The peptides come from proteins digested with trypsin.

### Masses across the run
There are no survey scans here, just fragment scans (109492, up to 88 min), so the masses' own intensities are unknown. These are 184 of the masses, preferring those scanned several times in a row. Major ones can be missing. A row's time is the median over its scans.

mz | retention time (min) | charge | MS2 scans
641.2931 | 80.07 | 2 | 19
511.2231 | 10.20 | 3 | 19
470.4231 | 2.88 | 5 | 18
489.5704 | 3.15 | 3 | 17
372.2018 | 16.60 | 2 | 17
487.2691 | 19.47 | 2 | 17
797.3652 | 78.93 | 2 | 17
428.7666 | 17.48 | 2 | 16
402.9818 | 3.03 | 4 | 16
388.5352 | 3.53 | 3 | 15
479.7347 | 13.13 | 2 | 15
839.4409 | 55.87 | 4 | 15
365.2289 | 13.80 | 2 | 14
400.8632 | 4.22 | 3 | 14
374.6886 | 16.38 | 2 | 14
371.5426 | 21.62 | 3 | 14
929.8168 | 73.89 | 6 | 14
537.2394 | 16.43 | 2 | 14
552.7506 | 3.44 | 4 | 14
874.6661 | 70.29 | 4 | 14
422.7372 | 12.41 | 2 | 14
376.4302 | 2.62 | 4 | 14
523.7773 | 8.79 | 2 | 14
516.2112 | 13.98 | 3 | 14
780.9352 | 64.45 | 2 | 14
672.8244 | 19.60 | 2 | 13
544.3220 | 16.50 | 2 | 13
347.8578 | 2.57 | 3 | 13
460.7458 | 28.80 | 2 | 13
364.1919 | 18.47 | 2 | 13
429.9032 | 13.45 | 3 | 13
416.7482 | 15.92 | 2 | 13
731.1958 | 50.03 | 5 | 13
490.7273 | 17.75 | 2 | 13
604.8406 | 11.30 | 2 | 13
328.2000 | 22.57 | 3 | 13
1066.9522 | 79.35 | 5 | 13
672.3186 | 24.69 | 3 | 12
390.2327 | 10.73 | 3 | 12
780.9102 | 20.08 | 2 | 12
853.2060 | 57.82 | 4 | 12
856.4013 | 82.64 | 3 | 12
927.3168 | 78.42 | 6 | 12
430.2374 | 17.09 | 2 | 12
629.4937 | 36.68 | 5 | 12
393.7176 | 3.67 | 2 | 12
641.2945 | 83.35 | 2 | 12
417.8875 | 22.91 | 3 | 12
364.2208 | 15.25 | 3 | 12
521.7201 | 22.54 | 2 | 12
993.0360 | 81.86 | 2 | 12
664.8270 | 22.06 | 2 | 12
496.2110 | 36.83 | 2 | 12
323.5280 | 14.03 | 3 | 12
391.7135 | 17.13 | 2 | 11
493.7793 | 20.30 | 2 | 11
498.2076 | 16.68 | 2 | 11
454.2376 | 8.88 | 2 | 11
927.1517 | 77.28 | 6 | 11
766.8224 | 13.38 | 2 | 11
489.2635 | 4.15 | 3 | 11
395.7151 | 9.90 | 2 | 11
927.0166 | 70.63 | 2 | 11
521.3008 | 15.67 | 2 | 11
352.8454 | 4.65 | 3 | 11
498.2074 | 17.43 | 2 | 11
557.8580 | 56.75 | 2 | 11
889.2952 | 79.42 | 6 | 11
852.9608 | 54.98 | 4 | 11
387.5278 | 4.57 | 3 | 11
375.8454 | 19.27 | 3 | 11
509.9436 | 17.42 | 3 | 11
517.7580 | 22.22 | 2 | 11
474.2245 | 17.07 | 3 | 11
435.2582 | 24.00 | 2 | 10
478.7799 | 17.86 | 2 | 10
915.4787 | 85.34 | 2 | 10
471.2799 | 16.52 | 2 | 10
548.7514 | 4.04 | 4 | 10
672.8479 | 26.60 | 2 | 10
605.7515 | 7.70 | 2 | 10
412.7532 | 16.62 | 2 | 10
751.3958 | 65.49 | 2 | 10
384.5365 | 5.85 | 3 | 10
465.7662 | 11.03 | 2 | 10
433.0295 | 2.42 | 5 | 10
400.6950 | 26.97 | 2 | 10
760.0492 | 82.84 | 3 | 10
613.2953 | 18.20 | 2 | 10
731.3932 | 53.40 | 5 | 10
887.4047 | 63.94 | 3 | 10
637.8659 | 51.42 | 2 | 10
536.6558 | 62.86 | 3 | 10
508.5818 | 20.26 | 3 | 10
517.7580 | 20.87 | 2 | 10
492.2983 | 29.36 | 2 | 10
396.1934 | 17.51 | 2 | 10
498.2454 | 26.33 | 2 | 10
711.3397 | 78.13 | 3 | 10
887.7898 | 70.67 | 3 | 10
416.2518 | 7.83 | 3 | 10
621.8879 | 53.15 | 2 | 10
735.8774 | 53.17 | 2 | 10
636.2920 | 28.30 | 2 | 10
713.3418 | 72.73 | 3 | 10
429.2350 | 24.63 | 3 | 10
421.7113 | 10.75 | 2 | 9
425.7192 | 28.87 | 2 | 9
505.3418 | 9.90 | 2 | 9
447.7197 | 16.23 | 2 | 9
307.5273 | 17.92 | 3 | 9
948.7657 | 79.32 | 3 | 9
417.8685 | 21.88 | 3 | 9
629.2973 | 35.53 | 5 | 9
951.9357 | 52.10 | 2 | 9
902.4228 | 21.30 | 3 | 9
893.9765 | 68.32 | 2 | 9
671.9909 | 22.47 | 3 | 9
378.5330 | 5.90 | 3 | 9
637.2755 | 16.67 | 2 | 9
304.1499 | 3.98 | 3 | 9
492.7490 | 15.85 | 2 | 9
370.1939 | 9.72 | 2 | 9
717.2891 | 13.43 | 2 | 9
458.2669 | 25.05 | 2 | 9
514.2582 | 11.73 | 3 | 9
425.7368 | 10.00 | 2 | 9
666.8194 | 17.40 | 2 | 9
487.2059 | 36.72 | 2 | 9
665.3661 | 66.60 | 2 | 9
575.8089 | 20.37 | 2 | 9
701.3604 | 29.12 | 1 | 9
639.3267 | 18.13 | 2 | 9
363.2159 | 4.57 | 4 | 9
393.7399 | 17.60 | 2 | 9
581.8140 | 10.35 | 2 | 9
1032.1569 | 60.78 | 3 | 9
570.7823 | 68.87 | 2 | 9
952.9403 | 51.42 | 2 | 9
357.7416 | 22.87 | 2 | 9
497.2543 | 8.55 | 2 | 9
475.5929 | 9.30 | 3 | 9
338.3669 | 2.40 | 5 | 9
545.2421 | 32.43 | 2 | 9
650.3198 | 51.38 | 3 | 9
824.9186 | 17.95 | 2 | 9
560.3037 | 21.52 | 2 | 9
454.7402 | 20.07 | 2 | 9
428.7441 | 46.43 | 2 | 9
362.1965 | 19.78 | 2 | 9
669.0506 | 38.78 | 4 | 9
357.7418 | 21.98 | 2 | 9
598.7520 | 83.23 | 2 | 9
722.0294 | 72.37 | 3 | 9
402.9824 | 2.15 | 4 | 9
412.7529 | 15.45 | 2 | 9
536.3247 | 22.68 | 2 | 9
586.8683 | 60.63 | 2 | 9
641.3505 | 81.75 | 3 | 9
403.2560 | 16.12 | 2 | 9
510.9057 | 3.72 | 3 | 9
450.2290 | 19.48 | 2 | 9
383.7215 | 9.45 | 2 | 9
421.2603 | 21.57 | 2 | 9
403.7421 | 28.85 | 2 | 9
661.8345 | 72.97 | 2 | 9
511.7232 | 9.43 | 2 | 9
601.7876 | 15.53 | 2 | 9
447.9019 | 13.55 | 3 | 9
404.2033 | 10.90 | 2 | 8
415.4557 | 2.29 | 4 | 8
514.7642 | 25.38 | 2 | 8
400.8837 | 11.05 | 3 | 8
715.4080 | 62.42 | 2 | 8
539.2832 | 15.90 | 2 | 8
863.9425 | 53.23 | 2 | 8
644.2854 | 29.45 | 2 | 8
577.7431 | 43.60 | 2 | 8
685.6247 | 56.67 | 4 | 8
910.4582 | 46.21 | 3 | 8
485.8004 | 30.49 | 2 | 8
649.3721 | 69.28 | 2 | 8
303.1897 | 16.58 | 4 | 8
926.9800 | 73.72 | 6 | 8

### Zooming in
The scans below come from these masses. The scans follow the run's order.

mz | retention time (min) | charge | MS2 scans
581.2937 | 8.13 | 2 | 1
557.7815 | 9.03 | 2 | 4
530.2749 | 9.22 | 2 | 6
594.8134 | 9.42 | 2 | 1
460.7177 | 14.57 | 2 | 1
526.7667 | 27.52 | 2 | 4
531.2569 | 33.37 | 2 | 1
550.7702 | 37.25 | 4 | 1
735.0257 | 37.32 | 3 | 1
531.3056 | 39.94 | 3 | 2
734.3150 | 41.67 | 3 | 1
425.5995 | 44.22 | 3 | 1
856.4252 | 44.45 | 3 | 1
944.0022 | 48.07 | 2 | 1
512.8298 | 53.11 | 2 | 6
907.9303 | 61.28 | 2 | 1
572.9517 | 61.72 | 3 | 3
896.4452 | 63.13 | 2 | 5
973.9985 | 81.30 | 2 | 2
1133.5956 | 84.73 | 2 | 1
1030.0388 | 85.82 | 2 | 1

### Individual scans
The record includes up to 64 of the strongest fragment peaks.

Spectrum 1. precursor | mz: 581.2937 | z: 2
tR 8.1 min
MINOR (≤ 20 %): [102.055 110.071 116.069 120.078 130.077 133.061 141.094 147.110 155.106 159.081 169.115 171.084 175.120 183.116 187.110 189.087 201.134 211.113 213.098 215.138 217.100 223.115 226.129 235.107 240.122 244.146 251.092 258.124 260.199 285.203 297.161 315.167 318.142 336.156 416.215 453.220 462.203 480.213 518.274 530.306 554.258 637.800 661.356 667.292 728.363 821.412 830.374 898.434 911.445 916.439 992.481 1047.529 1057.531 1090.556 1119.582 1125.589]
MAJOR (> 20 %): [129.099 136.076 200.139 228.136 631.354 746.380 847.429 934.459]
Proposed peptide: NLSTDTGANLR
Assignment confidence: 99%
Ions assigned:
175.120: y1
530.306: y5
631.354: y6
746.380: y7
847.429: y8
934.459: y9
228.136: b2
315.167: b3
416.215: b4
728.363: y7-H2O
200.139: a2
189.087: int ST

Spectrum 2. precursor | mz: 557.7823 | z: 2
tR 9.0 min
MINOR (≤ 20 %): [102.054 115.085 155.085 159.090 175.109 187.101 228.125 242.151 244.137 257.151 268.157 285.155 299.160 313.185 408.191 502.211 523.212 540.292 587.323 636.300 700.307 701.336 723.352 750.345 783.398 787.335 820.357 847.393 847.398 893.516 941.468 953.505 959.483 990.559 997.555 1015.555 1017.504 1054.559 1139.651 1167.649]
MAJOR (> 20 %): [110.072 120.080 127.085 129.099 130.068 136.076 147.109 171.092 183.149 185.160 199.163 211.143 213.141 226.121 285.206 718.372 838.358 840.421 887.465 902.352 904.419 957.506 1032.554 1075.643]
Proposed peptide: PLGPNIDM[Oxidation]NK
Assignment confidence: 98%
Ions assigned:
408.191: y3
523.212: y4
636.300: y5
750.345: y6
847.398: y7
904.419: y8
1017.504: y9
211.143: b2
783.398: y7-CH4SO
840.421: y8-CH4SO
953.505: y9-CH4SO
183.149: a2

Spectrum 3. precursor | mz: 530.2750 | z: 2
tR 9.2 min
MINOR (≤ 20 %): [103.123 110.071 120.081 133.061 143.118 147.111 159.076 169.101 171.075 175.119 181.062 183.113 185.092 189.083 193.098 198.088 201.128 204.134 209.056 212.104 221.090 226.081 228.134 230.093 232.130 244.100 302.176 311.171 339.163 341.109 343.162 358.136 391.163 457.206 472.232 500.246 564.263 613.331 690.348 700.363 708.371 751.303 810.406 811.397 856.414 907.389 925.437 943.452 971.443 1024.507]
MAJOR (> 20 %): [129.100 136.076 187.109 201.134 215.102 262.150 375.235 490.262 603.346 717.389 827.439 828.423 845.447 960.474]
Proposed peptide: VDQNLDISR
Assignment confidence: 99%
Ions assigned:
175.119: y1
262.150: y2
375.235: y3
490.262: y4
603.346: y5
302.176: y5²⁺
717.389: y6
845.447: y7
960.474: y8
215.102: b2
343.162: b3
457.206: b4
700.363: y6-NH3
827.439: y7-H2O
828.423: y7-NH3
943.452: y8-NH3
472.232: y8-NH3²⁺
187.109: a2
228.134: int NL
358.136: int DQN

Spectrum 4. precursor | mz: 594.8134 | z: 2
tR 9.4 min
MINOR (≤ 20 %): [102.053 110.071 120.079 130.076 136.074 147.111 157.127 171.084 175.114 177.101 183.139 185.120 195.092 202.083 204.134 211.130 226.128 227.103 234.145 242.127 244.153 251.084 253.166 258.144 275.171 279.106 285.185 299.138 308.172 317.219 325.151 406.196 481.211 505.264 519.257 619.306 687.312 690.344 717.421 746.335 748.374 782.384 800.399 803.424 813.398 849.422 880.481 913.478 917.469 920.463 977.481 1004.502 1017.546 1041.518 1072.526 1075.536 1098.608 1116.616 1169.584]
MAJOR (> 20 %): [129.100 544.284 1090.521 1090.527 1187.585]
Proposed peptide: IASNLANVGDSK
Assignment confidence: 80%
Also possible: LASNLANVGDSK (10%)
The sequence fits with Ile and with Leu.
Ions assigned (best match):
147.111: y1
234.145: y2
406.196: y4
505.264: y5
619.306: y6
690.344: y7
803.424: y8
917.469: y9
1004.502: y10
1075.536: y11
Further peaks fit a co-eluting peptide: LGHYDTLIQK (2+), giving y2 275.171, b3 308.172, b6 687.312, b7 800.399, y7 880.481, b8 913.478

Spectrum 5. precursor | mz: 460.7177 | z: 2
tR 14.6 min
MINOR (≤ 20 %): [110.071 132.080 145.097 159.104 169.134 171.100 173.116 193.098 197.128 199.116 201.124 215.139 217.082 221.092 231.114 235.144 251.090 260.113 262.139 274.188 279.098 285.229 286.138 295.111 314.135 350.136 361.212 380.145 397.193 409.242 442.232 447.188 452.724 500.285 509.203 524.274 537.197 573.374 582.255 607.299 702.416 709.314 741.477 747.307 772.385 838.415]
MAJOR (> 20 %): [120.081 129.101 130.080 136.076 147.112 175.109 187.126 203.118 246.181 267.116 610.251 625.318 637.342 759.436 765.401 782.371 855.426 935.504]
Proposed peptide: M[Oxidation]FTDYVK isolated at M+1
Assignment confidence: 99%
Ions assigned:
147.112: y1
246.181: y2
409.242: y3
524.274: y4
625.318: y5
772.385: y6
295.111: b2
129.101: y1-H2O
231.114: b2-CH4SO
447.188: b4-CH4SO
610.251: b5-CH4SO
709.314: b6-CH4SO
267.116: a2
380.145: int TDY
120.081: imm F
136.076: imm Y

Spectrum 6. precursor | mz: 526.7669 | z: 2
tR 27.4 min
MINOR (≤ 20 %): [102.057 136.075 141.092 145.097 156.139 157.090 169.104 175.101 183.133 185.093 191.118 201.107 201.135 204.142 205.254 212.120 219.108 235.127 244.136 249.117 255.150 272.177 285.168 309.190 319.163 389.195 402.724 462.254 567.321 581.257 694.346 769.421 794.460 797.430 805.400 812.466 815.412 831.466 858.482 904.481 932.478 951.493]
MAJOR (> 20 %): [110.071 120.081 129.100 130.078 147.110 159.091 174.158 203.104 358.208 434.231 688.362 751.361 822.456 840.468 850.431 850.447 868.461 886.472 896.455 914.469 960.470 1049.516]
Proposed peptide: TTVGLFDDGK
Assignment confidence: 99%
Ions assigned:
319.163: y3
581.257: y5
694.346: y6
751.361: y7
850.431: y8
951.493: y9
203.104: b2
185.093: b2-H2O
120.081: imm F

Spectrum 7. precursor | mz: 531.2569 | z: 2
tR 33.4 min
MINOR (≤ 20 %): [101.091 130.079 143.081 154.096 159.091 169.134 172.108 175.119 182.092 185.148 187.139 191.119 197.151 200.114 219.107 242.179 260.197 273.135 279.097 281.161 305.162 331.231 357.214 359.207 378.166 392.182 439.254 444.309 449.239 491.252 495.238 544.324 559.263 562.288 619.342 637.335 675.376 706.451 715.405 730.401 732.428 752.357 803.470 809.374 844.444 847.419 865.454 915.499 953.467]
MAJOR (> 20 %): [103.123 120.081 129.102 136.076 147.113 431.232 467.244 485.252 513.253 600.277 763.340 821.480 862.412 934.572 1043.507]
Proposed peptide: QAVYDYFR
Assignment confidence: 99%
Ions assigned:
175.119: y1
485.252: y3
600.277: y4
763.340: y5
862.412: y6
305.162: y2-NH3
182.092: b2-H2O
281.161: b3-H2O
172.108: a2
378.166: int VYD
120.081: imm F
136.076: imm Y
Further peaks fit a co-eluting peptide: KLDYVLALK (2+), giving y1 147.113, y2 260.197, b3 357.214, b5 619.342, y6 706.451, b6 732.428, b7 803.470, y7 821.480

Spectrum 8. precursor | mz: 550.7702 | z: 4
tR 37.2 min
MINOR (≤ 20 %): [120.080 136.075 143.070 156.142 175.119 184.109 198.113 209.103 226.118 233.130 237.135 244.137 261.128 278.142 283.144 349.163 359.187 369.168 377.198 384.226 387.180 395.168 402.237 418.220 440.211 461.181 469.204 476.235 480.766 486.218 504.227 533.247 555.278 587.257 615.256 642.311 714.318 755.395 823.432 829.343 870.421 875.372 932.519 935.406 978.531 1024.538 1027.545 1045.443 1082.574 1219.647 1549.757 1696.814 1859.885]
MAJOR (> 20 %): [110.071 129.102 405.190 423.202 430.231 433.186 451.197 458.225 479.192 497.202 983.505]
Proposed peptide: DKPYFDSQHVIDISHGWR
Assignment confidence: 99%
Ions assigned:
175.119: y1
418.220: y3
555.278: y4
278.142: y4²⁺
642.311: y5
755.395: y6
870.421: y7
983.505: y8
1082.574: y9
1549.757: y13
1696.814: y14
1859.885: y15
226.118: b2-H2O
110.071: imm H
120.080: imm F
136.075: imm Y

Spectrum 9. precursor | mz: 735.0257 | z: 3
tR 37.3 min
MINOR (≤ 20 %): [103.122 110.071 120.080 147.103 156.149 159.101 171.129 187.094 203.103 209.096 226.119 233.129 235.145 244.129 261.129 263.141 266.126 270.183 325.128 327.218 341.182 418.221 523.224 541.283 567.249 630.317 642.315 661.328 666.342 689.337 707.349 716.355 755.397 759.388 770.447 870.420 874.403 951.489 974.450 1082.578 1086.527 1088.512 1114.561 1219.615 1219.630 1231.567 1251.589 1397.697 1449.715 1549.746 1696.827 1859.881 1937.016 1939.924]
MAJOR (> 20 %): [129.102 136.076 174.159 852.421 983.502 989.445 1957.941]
Proposed peptide: DKPYFDSQHVIDISHGWR isolated at M+3
Assignment confidence: 99%
Ions assigned:
418.221: y3
642.315: y5
755.397: y6
870.420: y7
983.502: y8
1082.578: y9
1219.630: y10
1549.746: y13
1696.827: y14
1859.881: y15
244.129: b2
341.182: b3
852.421: y7-H2O
1939.924: y16-NH3
226.119: b2-H2O
110.071: imm H
120.080: imm F
136.076: imm Y

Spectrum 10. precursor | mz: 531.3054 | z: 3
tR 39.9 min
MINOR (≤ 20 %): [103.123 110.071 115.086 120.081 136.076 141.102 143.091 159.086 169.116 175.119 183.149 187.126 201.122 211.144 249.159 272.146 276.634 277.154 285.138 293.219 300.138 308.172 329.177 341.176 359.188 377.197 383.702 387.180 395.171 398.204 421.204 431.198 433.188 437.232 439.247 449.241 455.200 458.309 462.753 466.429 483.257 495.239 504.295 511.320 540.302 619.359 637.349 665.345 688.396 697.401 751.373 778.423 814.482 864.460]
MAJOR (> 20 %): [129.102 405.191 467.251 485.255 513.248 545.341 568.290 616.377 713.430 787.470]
Proposed peptide: GIHM[Oxidation]LPLTPASGLIR
Assignment confidence: 99%
Ions assigned:
175.119: y1
458.309: y4
545.341: y5
616.377: y6
713.430: y7
814.482: y8
308.172: b3
568.290: b5
665.345: b6
778.423: b7
504.295: y10-NH3²⁺
637.349: a6
495.239: int HM[Oxidation]LP
110.071: imm H

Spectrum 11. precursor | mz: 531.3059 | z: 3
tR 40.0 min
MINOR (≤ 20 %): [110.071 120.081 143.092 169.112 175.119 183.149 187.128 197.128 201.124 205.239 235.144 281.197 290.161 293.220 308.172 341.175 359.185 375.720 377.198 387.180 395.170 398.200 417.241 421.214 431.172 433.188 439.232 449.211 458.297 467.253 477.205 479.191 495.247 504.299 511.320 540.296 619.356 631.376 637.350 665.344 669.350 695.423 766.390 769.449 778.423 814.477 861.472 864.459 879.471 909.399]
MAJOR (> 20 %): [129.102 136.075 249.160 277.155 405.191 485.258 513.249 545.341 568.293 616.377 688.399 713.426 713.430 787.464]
Same precursor as scan 10 and at about the same time. Shared peaks include scan 10's b5, b6, b7, y1, y5, y6, y7 and y8.
Proposed peptide: GIHM[Oxidation]LPLTPASGLIR
Assignment confidence: 99%
Ions assigned:
175.119: y1
545.341: y5
616.377: y6
713.430: y7
814.477: y8
308.172: b3
568.293: b5
665.344: b6
778.423: b7
879.471: b8
695.423: y7-H2O
504.299: y10-NH3²⁺
290.161: b3-H2O
861.472: b8-H2O
540.296: a5
637.350: a6
110.071: imm H

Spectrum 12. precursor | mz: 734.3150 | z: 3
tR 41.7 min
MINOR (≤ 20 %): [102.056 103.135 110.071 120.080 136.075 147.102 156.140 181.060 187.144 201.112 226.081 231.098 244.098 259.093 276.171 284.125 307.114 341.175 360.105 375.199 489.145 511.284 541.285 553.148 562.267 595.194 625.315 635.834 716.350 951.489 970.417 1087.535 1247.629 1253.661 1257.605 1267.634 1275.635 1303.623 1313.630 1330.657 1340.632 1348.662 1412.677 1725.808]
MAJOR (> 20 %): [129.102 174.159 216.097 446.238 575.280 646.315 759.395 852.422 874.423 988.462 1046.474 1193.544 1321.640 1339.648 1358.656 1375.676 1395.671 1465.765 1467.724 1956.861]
Proposed peptide: NEDDEEFKFGDDIAEAAER isolated at M+1
Assignment confidence: 98%
Ions assigned:
375.199: y3
446.238: y4
575.280: y5
646.315: y6
759.395: y7
874.423: y8
1046.474: y10
1193.544: y11
1321.640: y12
1956.861: y17
1303.623: y12-H2O
970.417: y17-NH3²⁺
226.081: b2-H2O
216.097: a2
360.105: int EDD
489.145: int EDDE
102.056: imm E
120.080: imm F

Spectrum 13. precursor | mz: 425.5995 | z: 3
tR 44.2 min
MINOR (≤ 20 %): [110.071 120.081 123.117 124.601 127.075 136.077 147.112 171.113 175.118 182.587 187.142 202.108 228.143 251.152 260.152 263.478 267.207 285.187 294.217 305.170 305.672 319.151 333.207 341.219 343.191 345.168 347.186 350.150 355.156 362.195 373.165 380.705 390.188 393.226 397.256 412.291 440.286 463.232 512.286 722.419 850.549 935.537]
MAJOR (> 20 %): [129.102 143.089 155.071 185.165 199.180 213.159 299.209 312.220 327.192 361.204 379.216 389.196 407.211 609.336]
Proposed peptide: ILLGGVIPDHLK
Assignment confidence: 99%
Ions assigned:
147.112: y1
397.256: y3
512.286: y4
609.336: y5
305.170: y5²⁺
722.419: y6
935.537: y9
129.102: y1-H2O
199.180: a2
110.071: imm H

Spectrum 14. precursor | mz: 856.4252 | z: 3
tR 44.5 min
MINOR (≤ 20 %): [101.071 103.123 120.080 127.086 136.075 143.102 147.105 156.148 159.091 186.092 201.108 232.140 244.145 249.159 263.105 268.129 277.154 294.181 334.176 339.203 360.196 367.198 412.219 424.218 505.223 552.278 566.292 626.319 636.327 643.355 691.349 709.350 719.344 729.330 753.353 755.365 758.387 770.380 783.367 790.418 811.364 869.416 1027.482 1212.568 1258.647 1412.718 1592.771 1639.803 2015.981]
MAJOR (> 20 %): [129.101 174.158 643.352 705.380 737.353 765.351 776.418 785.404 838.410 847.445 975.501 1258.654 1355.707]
Proposed peptide: GQP[Oxidation]GPVGPQGYTGPP[Oxidation]GLQGFP[Oxidation]GLQGR
Assignment confidence: 35%
Ions assigned:
232.140: y2
360.196: y3
643.352: y6
790.418: y7
847.445: y8
424.218: y8²⁺
975.501: y9
1258.654: y12
1355.707: y13
1412.718: y14
2015.981: y20
552.278: b6
1212.568: b13
1592.771: b17
626.319: y6-NH3
268.129: int P[Oxidation]GP
367.198: int P[Oxidation]GPV
412.219: int P[Oxidation]GLQ
566.292: int PP[Oxidation]GLQG
101.071: imm Q
120.080: imm F
136.075: imm Y

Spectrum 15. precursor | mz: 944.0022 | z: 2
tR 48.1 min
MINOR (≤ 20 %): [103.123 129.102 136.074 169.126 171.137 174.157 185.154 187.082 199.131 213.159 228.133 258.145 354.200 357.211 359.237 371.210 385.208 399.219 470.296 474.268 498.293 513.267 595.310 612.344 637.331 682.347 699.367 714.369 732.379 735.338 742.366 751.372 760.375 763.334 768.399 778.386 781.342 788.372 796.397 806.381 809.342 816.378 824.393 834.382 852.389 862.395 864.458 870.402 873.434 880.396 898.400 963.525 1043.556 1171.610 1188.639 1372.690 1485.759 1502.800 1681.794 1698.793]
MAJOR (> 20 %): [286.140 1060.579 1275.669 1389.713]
Proposed peptide: ADVVLNSQPVLNYDALR
Assignment confidence: 99%
Ions assigned:
359.237: y3
474.268: y4
637.331: y5
751.372: y6
864.458: y7
963.525: y8
1060.579: y9
1188.639: y10
1275.669: y11
1389.713: y12
1502.800: y13
286.140: b3
385.208: b4
498.293: b5
699.367: b7
1043.556: y9-NH3
1171.610: y10-NH3
1372.690: y12-NH3
1485.759: y13-NH3
595.310: b6-NH3
682.347: b7-NH3
258.145: a3
357.211: a4
470.296: a5
213.159: int VL
228.133: int LN
136.074: imm Y

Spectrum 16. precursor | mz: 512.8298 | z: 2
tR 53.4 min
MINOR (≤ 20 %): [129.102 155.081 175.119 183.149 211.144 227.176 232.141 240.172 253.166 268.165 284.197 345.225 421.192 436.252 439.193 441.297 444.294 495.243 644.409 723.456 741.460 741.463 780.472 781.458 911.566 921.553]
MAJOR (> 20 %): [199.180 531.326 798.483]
Proposed peptide: LLGPLSVIGR
Assignment confidence: 99%
Ions assigned:
175.119: y1
232.141: y2
345.225: y3
444.294: y4
531.326: y5
644.409: y6
741.460: y7
798.483: y8
911.566: y9
227.176: b2
284.197: b3
723.456: y7-H2O
780.472: y8-H2O
781.458: y8-NH3
199.180: a2
155.081: int GP
183.149: int PL-CO
211.144: int PL
268.165: int LGP

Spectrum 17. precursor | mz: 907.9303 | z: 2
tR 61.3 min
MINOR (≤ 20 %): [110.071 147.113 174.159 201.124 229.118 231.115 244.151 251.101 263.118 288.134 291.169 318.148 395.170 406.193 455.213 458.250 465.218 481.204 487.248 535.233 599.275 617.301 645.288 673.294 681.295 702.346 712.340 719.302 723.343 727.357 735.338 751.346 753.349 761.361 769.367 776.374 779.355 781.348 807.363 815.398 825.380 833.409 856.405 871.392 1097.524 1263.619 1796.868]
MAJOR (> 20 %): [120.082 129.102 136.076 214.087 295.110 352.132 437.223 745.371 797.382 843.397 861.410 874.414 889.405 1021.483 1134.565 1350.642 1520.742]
Proposed peptide: FM[Oxidation]GISEIFEPIEDGSK
Assignment confidence: 99%
Ions assigned:
147.113: y1
291.169: y3
406.193: y4
535.233: y5
745.371: y7
874.414: y8
1021.483: y9
1134.565: y10
1263.619: y11
1350.642: y12
1520.742: y14
295.110: b2
352.132: b3
465.218: b4
681.295: b6
129.102: y1-H2O
727.357: y7-H2O
856.405: y8-H2O
825.380: y15-H2O²⁺
231.115: b2-CH4SO
288.134: b3-CH4SO
776.374: b7-H2O
437.223: a4
201.124: int IS
318.148: int M[Oxidation]GI
455.213: int PIED
120.082: imm F

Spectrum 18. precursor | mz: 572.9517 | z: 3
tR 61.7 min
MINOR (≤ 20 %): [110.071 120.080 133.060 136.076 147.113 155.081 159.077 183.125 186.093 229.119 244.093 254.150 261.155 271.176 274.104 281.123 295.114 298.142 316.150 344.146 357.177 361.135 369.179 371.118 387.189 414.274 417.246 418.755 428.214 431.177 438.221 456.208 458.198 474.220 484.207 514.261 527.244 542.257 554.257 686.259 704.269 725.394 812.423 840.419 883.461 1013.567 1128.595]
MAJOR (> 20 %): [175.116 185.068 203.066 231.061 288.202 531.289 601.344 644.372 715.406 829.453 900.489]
Proposed peptide: DDLSASDLANAINEIR
Assignment confidence: 99%
Ions assigned:
175.116: y1
288.202: y2
417.246: y3
531.289: y4
644.372: y5
715.406: y6
829.453: y7
900.489: y8
1013.567: y9
1128.595: y10
231.061: b2
344.146: b3
431.177: b4
704.269: b7
271.176: y2-NH3
514.261: y4-NH3
812.423: y7-NH3
883.461: y8-NH3
484.207: b5-H2O
686.259: b7-H2O
203.066: a2
316.150: a3
159.077: int SA
229.119: int DL
244.093: int NE
274.104: int ASD
357.177: int INE
361.135: int SASD
387.189: int DLSA
428.214: int AINE

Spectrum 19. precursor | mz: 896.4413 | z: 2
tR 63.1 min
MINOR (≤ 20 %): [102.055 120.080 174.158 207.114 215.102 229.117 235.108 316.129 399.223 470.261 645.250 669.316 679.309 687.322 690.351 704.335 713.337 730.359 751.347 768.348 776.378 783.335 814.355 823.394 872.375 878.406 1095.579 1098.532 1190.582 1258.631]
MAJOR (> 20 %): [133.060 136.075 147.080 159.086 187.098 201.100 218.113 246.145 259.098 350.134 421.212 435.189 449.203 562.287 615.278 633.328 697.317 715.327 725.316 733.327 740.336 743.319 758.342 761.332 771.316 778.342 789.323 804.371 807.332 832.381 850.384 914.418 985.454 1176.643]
Proposed peptide: YADVLAGVNDTAENLIN
Assignment confidence: 99%
Ions assigned:
133.060: y1
246.145: y2
235.108: b2
350.134: b3
449.203: b4
562.287: b5
633.328: b6
690.351: b7
1190.582: b12
229.117: y2-NH3
985.454: y9-H2O
207.114: a2
399.223: int ADVL
470.261: int ENLI
102.055: imm E
136.075: imm Y

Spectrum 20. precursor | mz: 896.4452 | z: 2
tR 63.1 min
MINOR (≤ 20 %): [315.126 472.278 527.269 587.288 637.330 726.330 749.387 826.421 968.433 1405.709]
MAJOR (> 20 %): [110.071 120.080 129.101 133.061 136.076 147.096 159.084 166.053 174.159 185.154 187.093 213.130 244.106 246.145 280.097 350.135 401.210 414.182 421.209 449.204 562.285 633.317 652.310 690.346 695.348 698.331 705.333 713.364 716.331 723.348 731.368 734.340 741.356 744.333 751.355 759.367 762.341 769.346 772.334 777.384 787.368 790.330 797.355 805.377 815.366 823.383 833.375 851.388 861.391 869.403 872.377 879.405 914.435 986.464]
The same precursor as scan 19 and at about the same time. Recurring here: scan 19's b3, b4, b5, b7, y1 and y2.
Proposed peptide: YADVLAGVNDTAENLIN
Assignment confidence: 90%
Ions assigned:
133.061: y1
246.145: y2
350.135: b3
449.204: b4
562.285: b5
690.346: b7
421.209: a4
136.076: imm Y

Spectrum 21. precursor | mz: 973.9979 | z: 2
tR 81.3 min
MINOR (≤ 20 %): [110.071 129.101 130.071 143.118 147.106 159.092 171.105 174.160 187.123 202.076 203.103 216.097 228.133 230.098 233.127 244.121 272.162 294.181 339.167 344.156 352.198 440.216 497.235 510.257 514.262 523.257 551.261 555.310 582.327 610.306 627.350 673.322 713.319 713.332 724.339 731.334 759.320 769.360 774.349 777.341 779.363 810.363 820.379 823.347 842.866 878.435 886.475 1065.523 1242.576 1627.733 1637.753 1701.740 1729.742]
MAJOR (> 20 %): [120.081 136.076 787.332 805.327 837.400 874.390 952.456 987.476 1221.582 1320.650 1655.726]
Proposed peptide: GITNQLVSFISNYSEFK
Assignment confidence: 99%
Ions assigned:
294.181: y2
510.257: y4
673.322: y5
874.390: y7
987.476: y8
1221.582: y10
1320.650: y11
272.162: b3
514.262: b5
627.350: b6
129.101: y1-H2O
769.360: y6-H2O
497.235: b5-NH3
143.118: a2
344.156: int TNQ
120.081: imm F
136.076: imm Y

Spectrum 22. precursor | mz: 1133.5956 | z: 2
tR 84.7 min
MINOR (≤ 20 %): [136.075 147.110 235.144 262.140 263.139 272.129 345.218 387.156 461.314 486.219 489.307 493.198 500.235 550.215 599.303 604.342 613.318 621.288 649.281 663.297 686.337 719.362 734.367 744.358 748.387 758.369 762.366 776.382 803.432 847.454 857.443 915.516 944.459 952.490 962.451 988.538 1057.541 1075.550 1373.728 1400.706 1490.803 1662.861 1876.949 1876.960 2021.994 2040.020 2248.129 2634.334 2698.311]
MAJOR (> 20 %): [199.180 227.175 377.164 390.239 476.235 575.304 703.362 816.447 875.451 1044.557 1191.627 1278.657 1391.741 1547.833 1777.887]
Proposed peptide: IIYVDDGVLSFEVLQVVDDK
Assignment confidence: 99%
Ions assigned:
262.140: y2
377.164: y3
476.235: y4
575.304: y5
703.362: y6
816.447: y7
915.516: y8
1044.557: y9
1191.627: y10
1278.657: y11
1391.741: y12
1490.803: y13
1547.833: y14
1662.861: y15
1777.887: y16
1876.949: y17
2040.020: y18
227.175: b2
390.239: b3
489.307: b4
719.362: b6
776.382: b7
875.451: b8
988.538: b9
686.337: y6-NH3
1373.728: y12-H2O
2021.994: y18-H2O
758.369: b7-H2O
857.443: b8-H2O
199.180: a2
461.314: a4
748.387: a7
847.454: a8
235.144: int YV-CO
263.139: int YV
136.075: imm Y

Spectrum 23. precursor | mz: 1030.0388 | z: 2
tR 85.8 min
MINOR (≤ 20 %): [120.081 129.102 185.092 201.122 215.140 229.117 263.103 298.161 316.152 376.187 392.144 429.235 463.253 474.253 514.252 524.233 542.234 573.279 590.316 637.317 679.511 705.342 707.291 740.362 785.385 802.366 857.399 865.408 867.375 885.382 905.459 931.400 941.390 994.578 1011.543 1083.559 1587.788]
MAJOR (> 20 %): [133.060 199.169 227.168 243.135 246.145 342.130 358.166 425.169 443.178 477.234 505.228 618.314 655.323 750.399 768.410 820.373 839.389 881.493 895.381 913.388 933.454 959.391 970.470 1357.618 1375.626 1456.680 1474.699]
Proposed peptide: IEDFLSDLPEDTVLLLLN
Assignment confidence: 90%
Ions assigned:
133.060: y1
246.145: y2
243.135: b2
358.166: b3
505.228: b4
618.314: b5
705.342: b6
820.373: b7
933.454: b8
1375.626: b12
1474.699: b13
1587.788: b14
229.117: y2-NH3
802.366: b7-H2O
1357.618: b12-H2O
1456.680: b13-H2O
215.140: a2
477.234: a4
590.316: a5
905.459: a8
201.122: int LS
263.103: int DF
316.152: int LSD
342.130: int PED
376.187: int DFL
392.144: int EDF
429.235: int LSDL
443.178: int PEDT
120.081: imm F

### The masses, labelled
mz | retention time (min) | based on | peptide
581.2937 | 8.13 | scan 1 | NLSTDTGANLR
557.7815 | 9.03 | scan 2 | PLGPNIDM[Oxidation]NK
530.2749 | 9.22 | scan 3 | VDQNLDISR
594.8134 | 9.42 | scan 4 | IASNLANVGDSK (I or L uncertain)
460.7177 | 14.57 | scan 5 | M[Oxidation]FTDYVK isolated at M+1
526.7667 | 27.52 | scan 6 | TTVGLFDDGK
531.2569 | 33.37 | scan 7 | QAVYDYFR
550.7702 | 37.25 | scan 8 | DKPYFDSQHVIDISHGWR
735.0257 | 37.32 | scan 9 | DKPYFDSQHVIDISHGWR isolated at M+3
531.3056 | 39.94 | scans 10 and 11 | GIHM[Oxidation]LPLTPASGLIR
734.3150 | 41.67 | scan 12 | NEDDEEFKFGDDIAEAAER isolated at M+1
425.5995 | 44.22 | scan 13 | ILLGGVIPDHLK
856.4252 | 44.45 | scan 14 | GQP[Oxidation]GPVGPQGYTGPP[Oxidation]GLQGFP[Oxidation]GLQGR (only a guess)
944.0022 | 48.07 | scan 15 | ADVVLNSQPVLNYDALR
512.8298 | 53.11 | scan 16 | LLGPLSVIGR
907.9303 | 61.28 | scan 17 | FM[Oxidation]GISEIFEPIEDGSK
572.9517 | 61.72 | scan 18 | DDLSASDLANAINEIR
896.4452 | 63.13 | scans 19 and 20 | YADVLAGVNDTAENLIN
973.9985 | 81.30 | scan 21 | GITNQLVSFISNYSEFK
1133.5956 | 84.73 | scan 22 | IIYVDDGVLSFEVLQVVDDK
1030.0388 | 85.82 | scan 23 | IEDFLSDLPEDTVLLLLN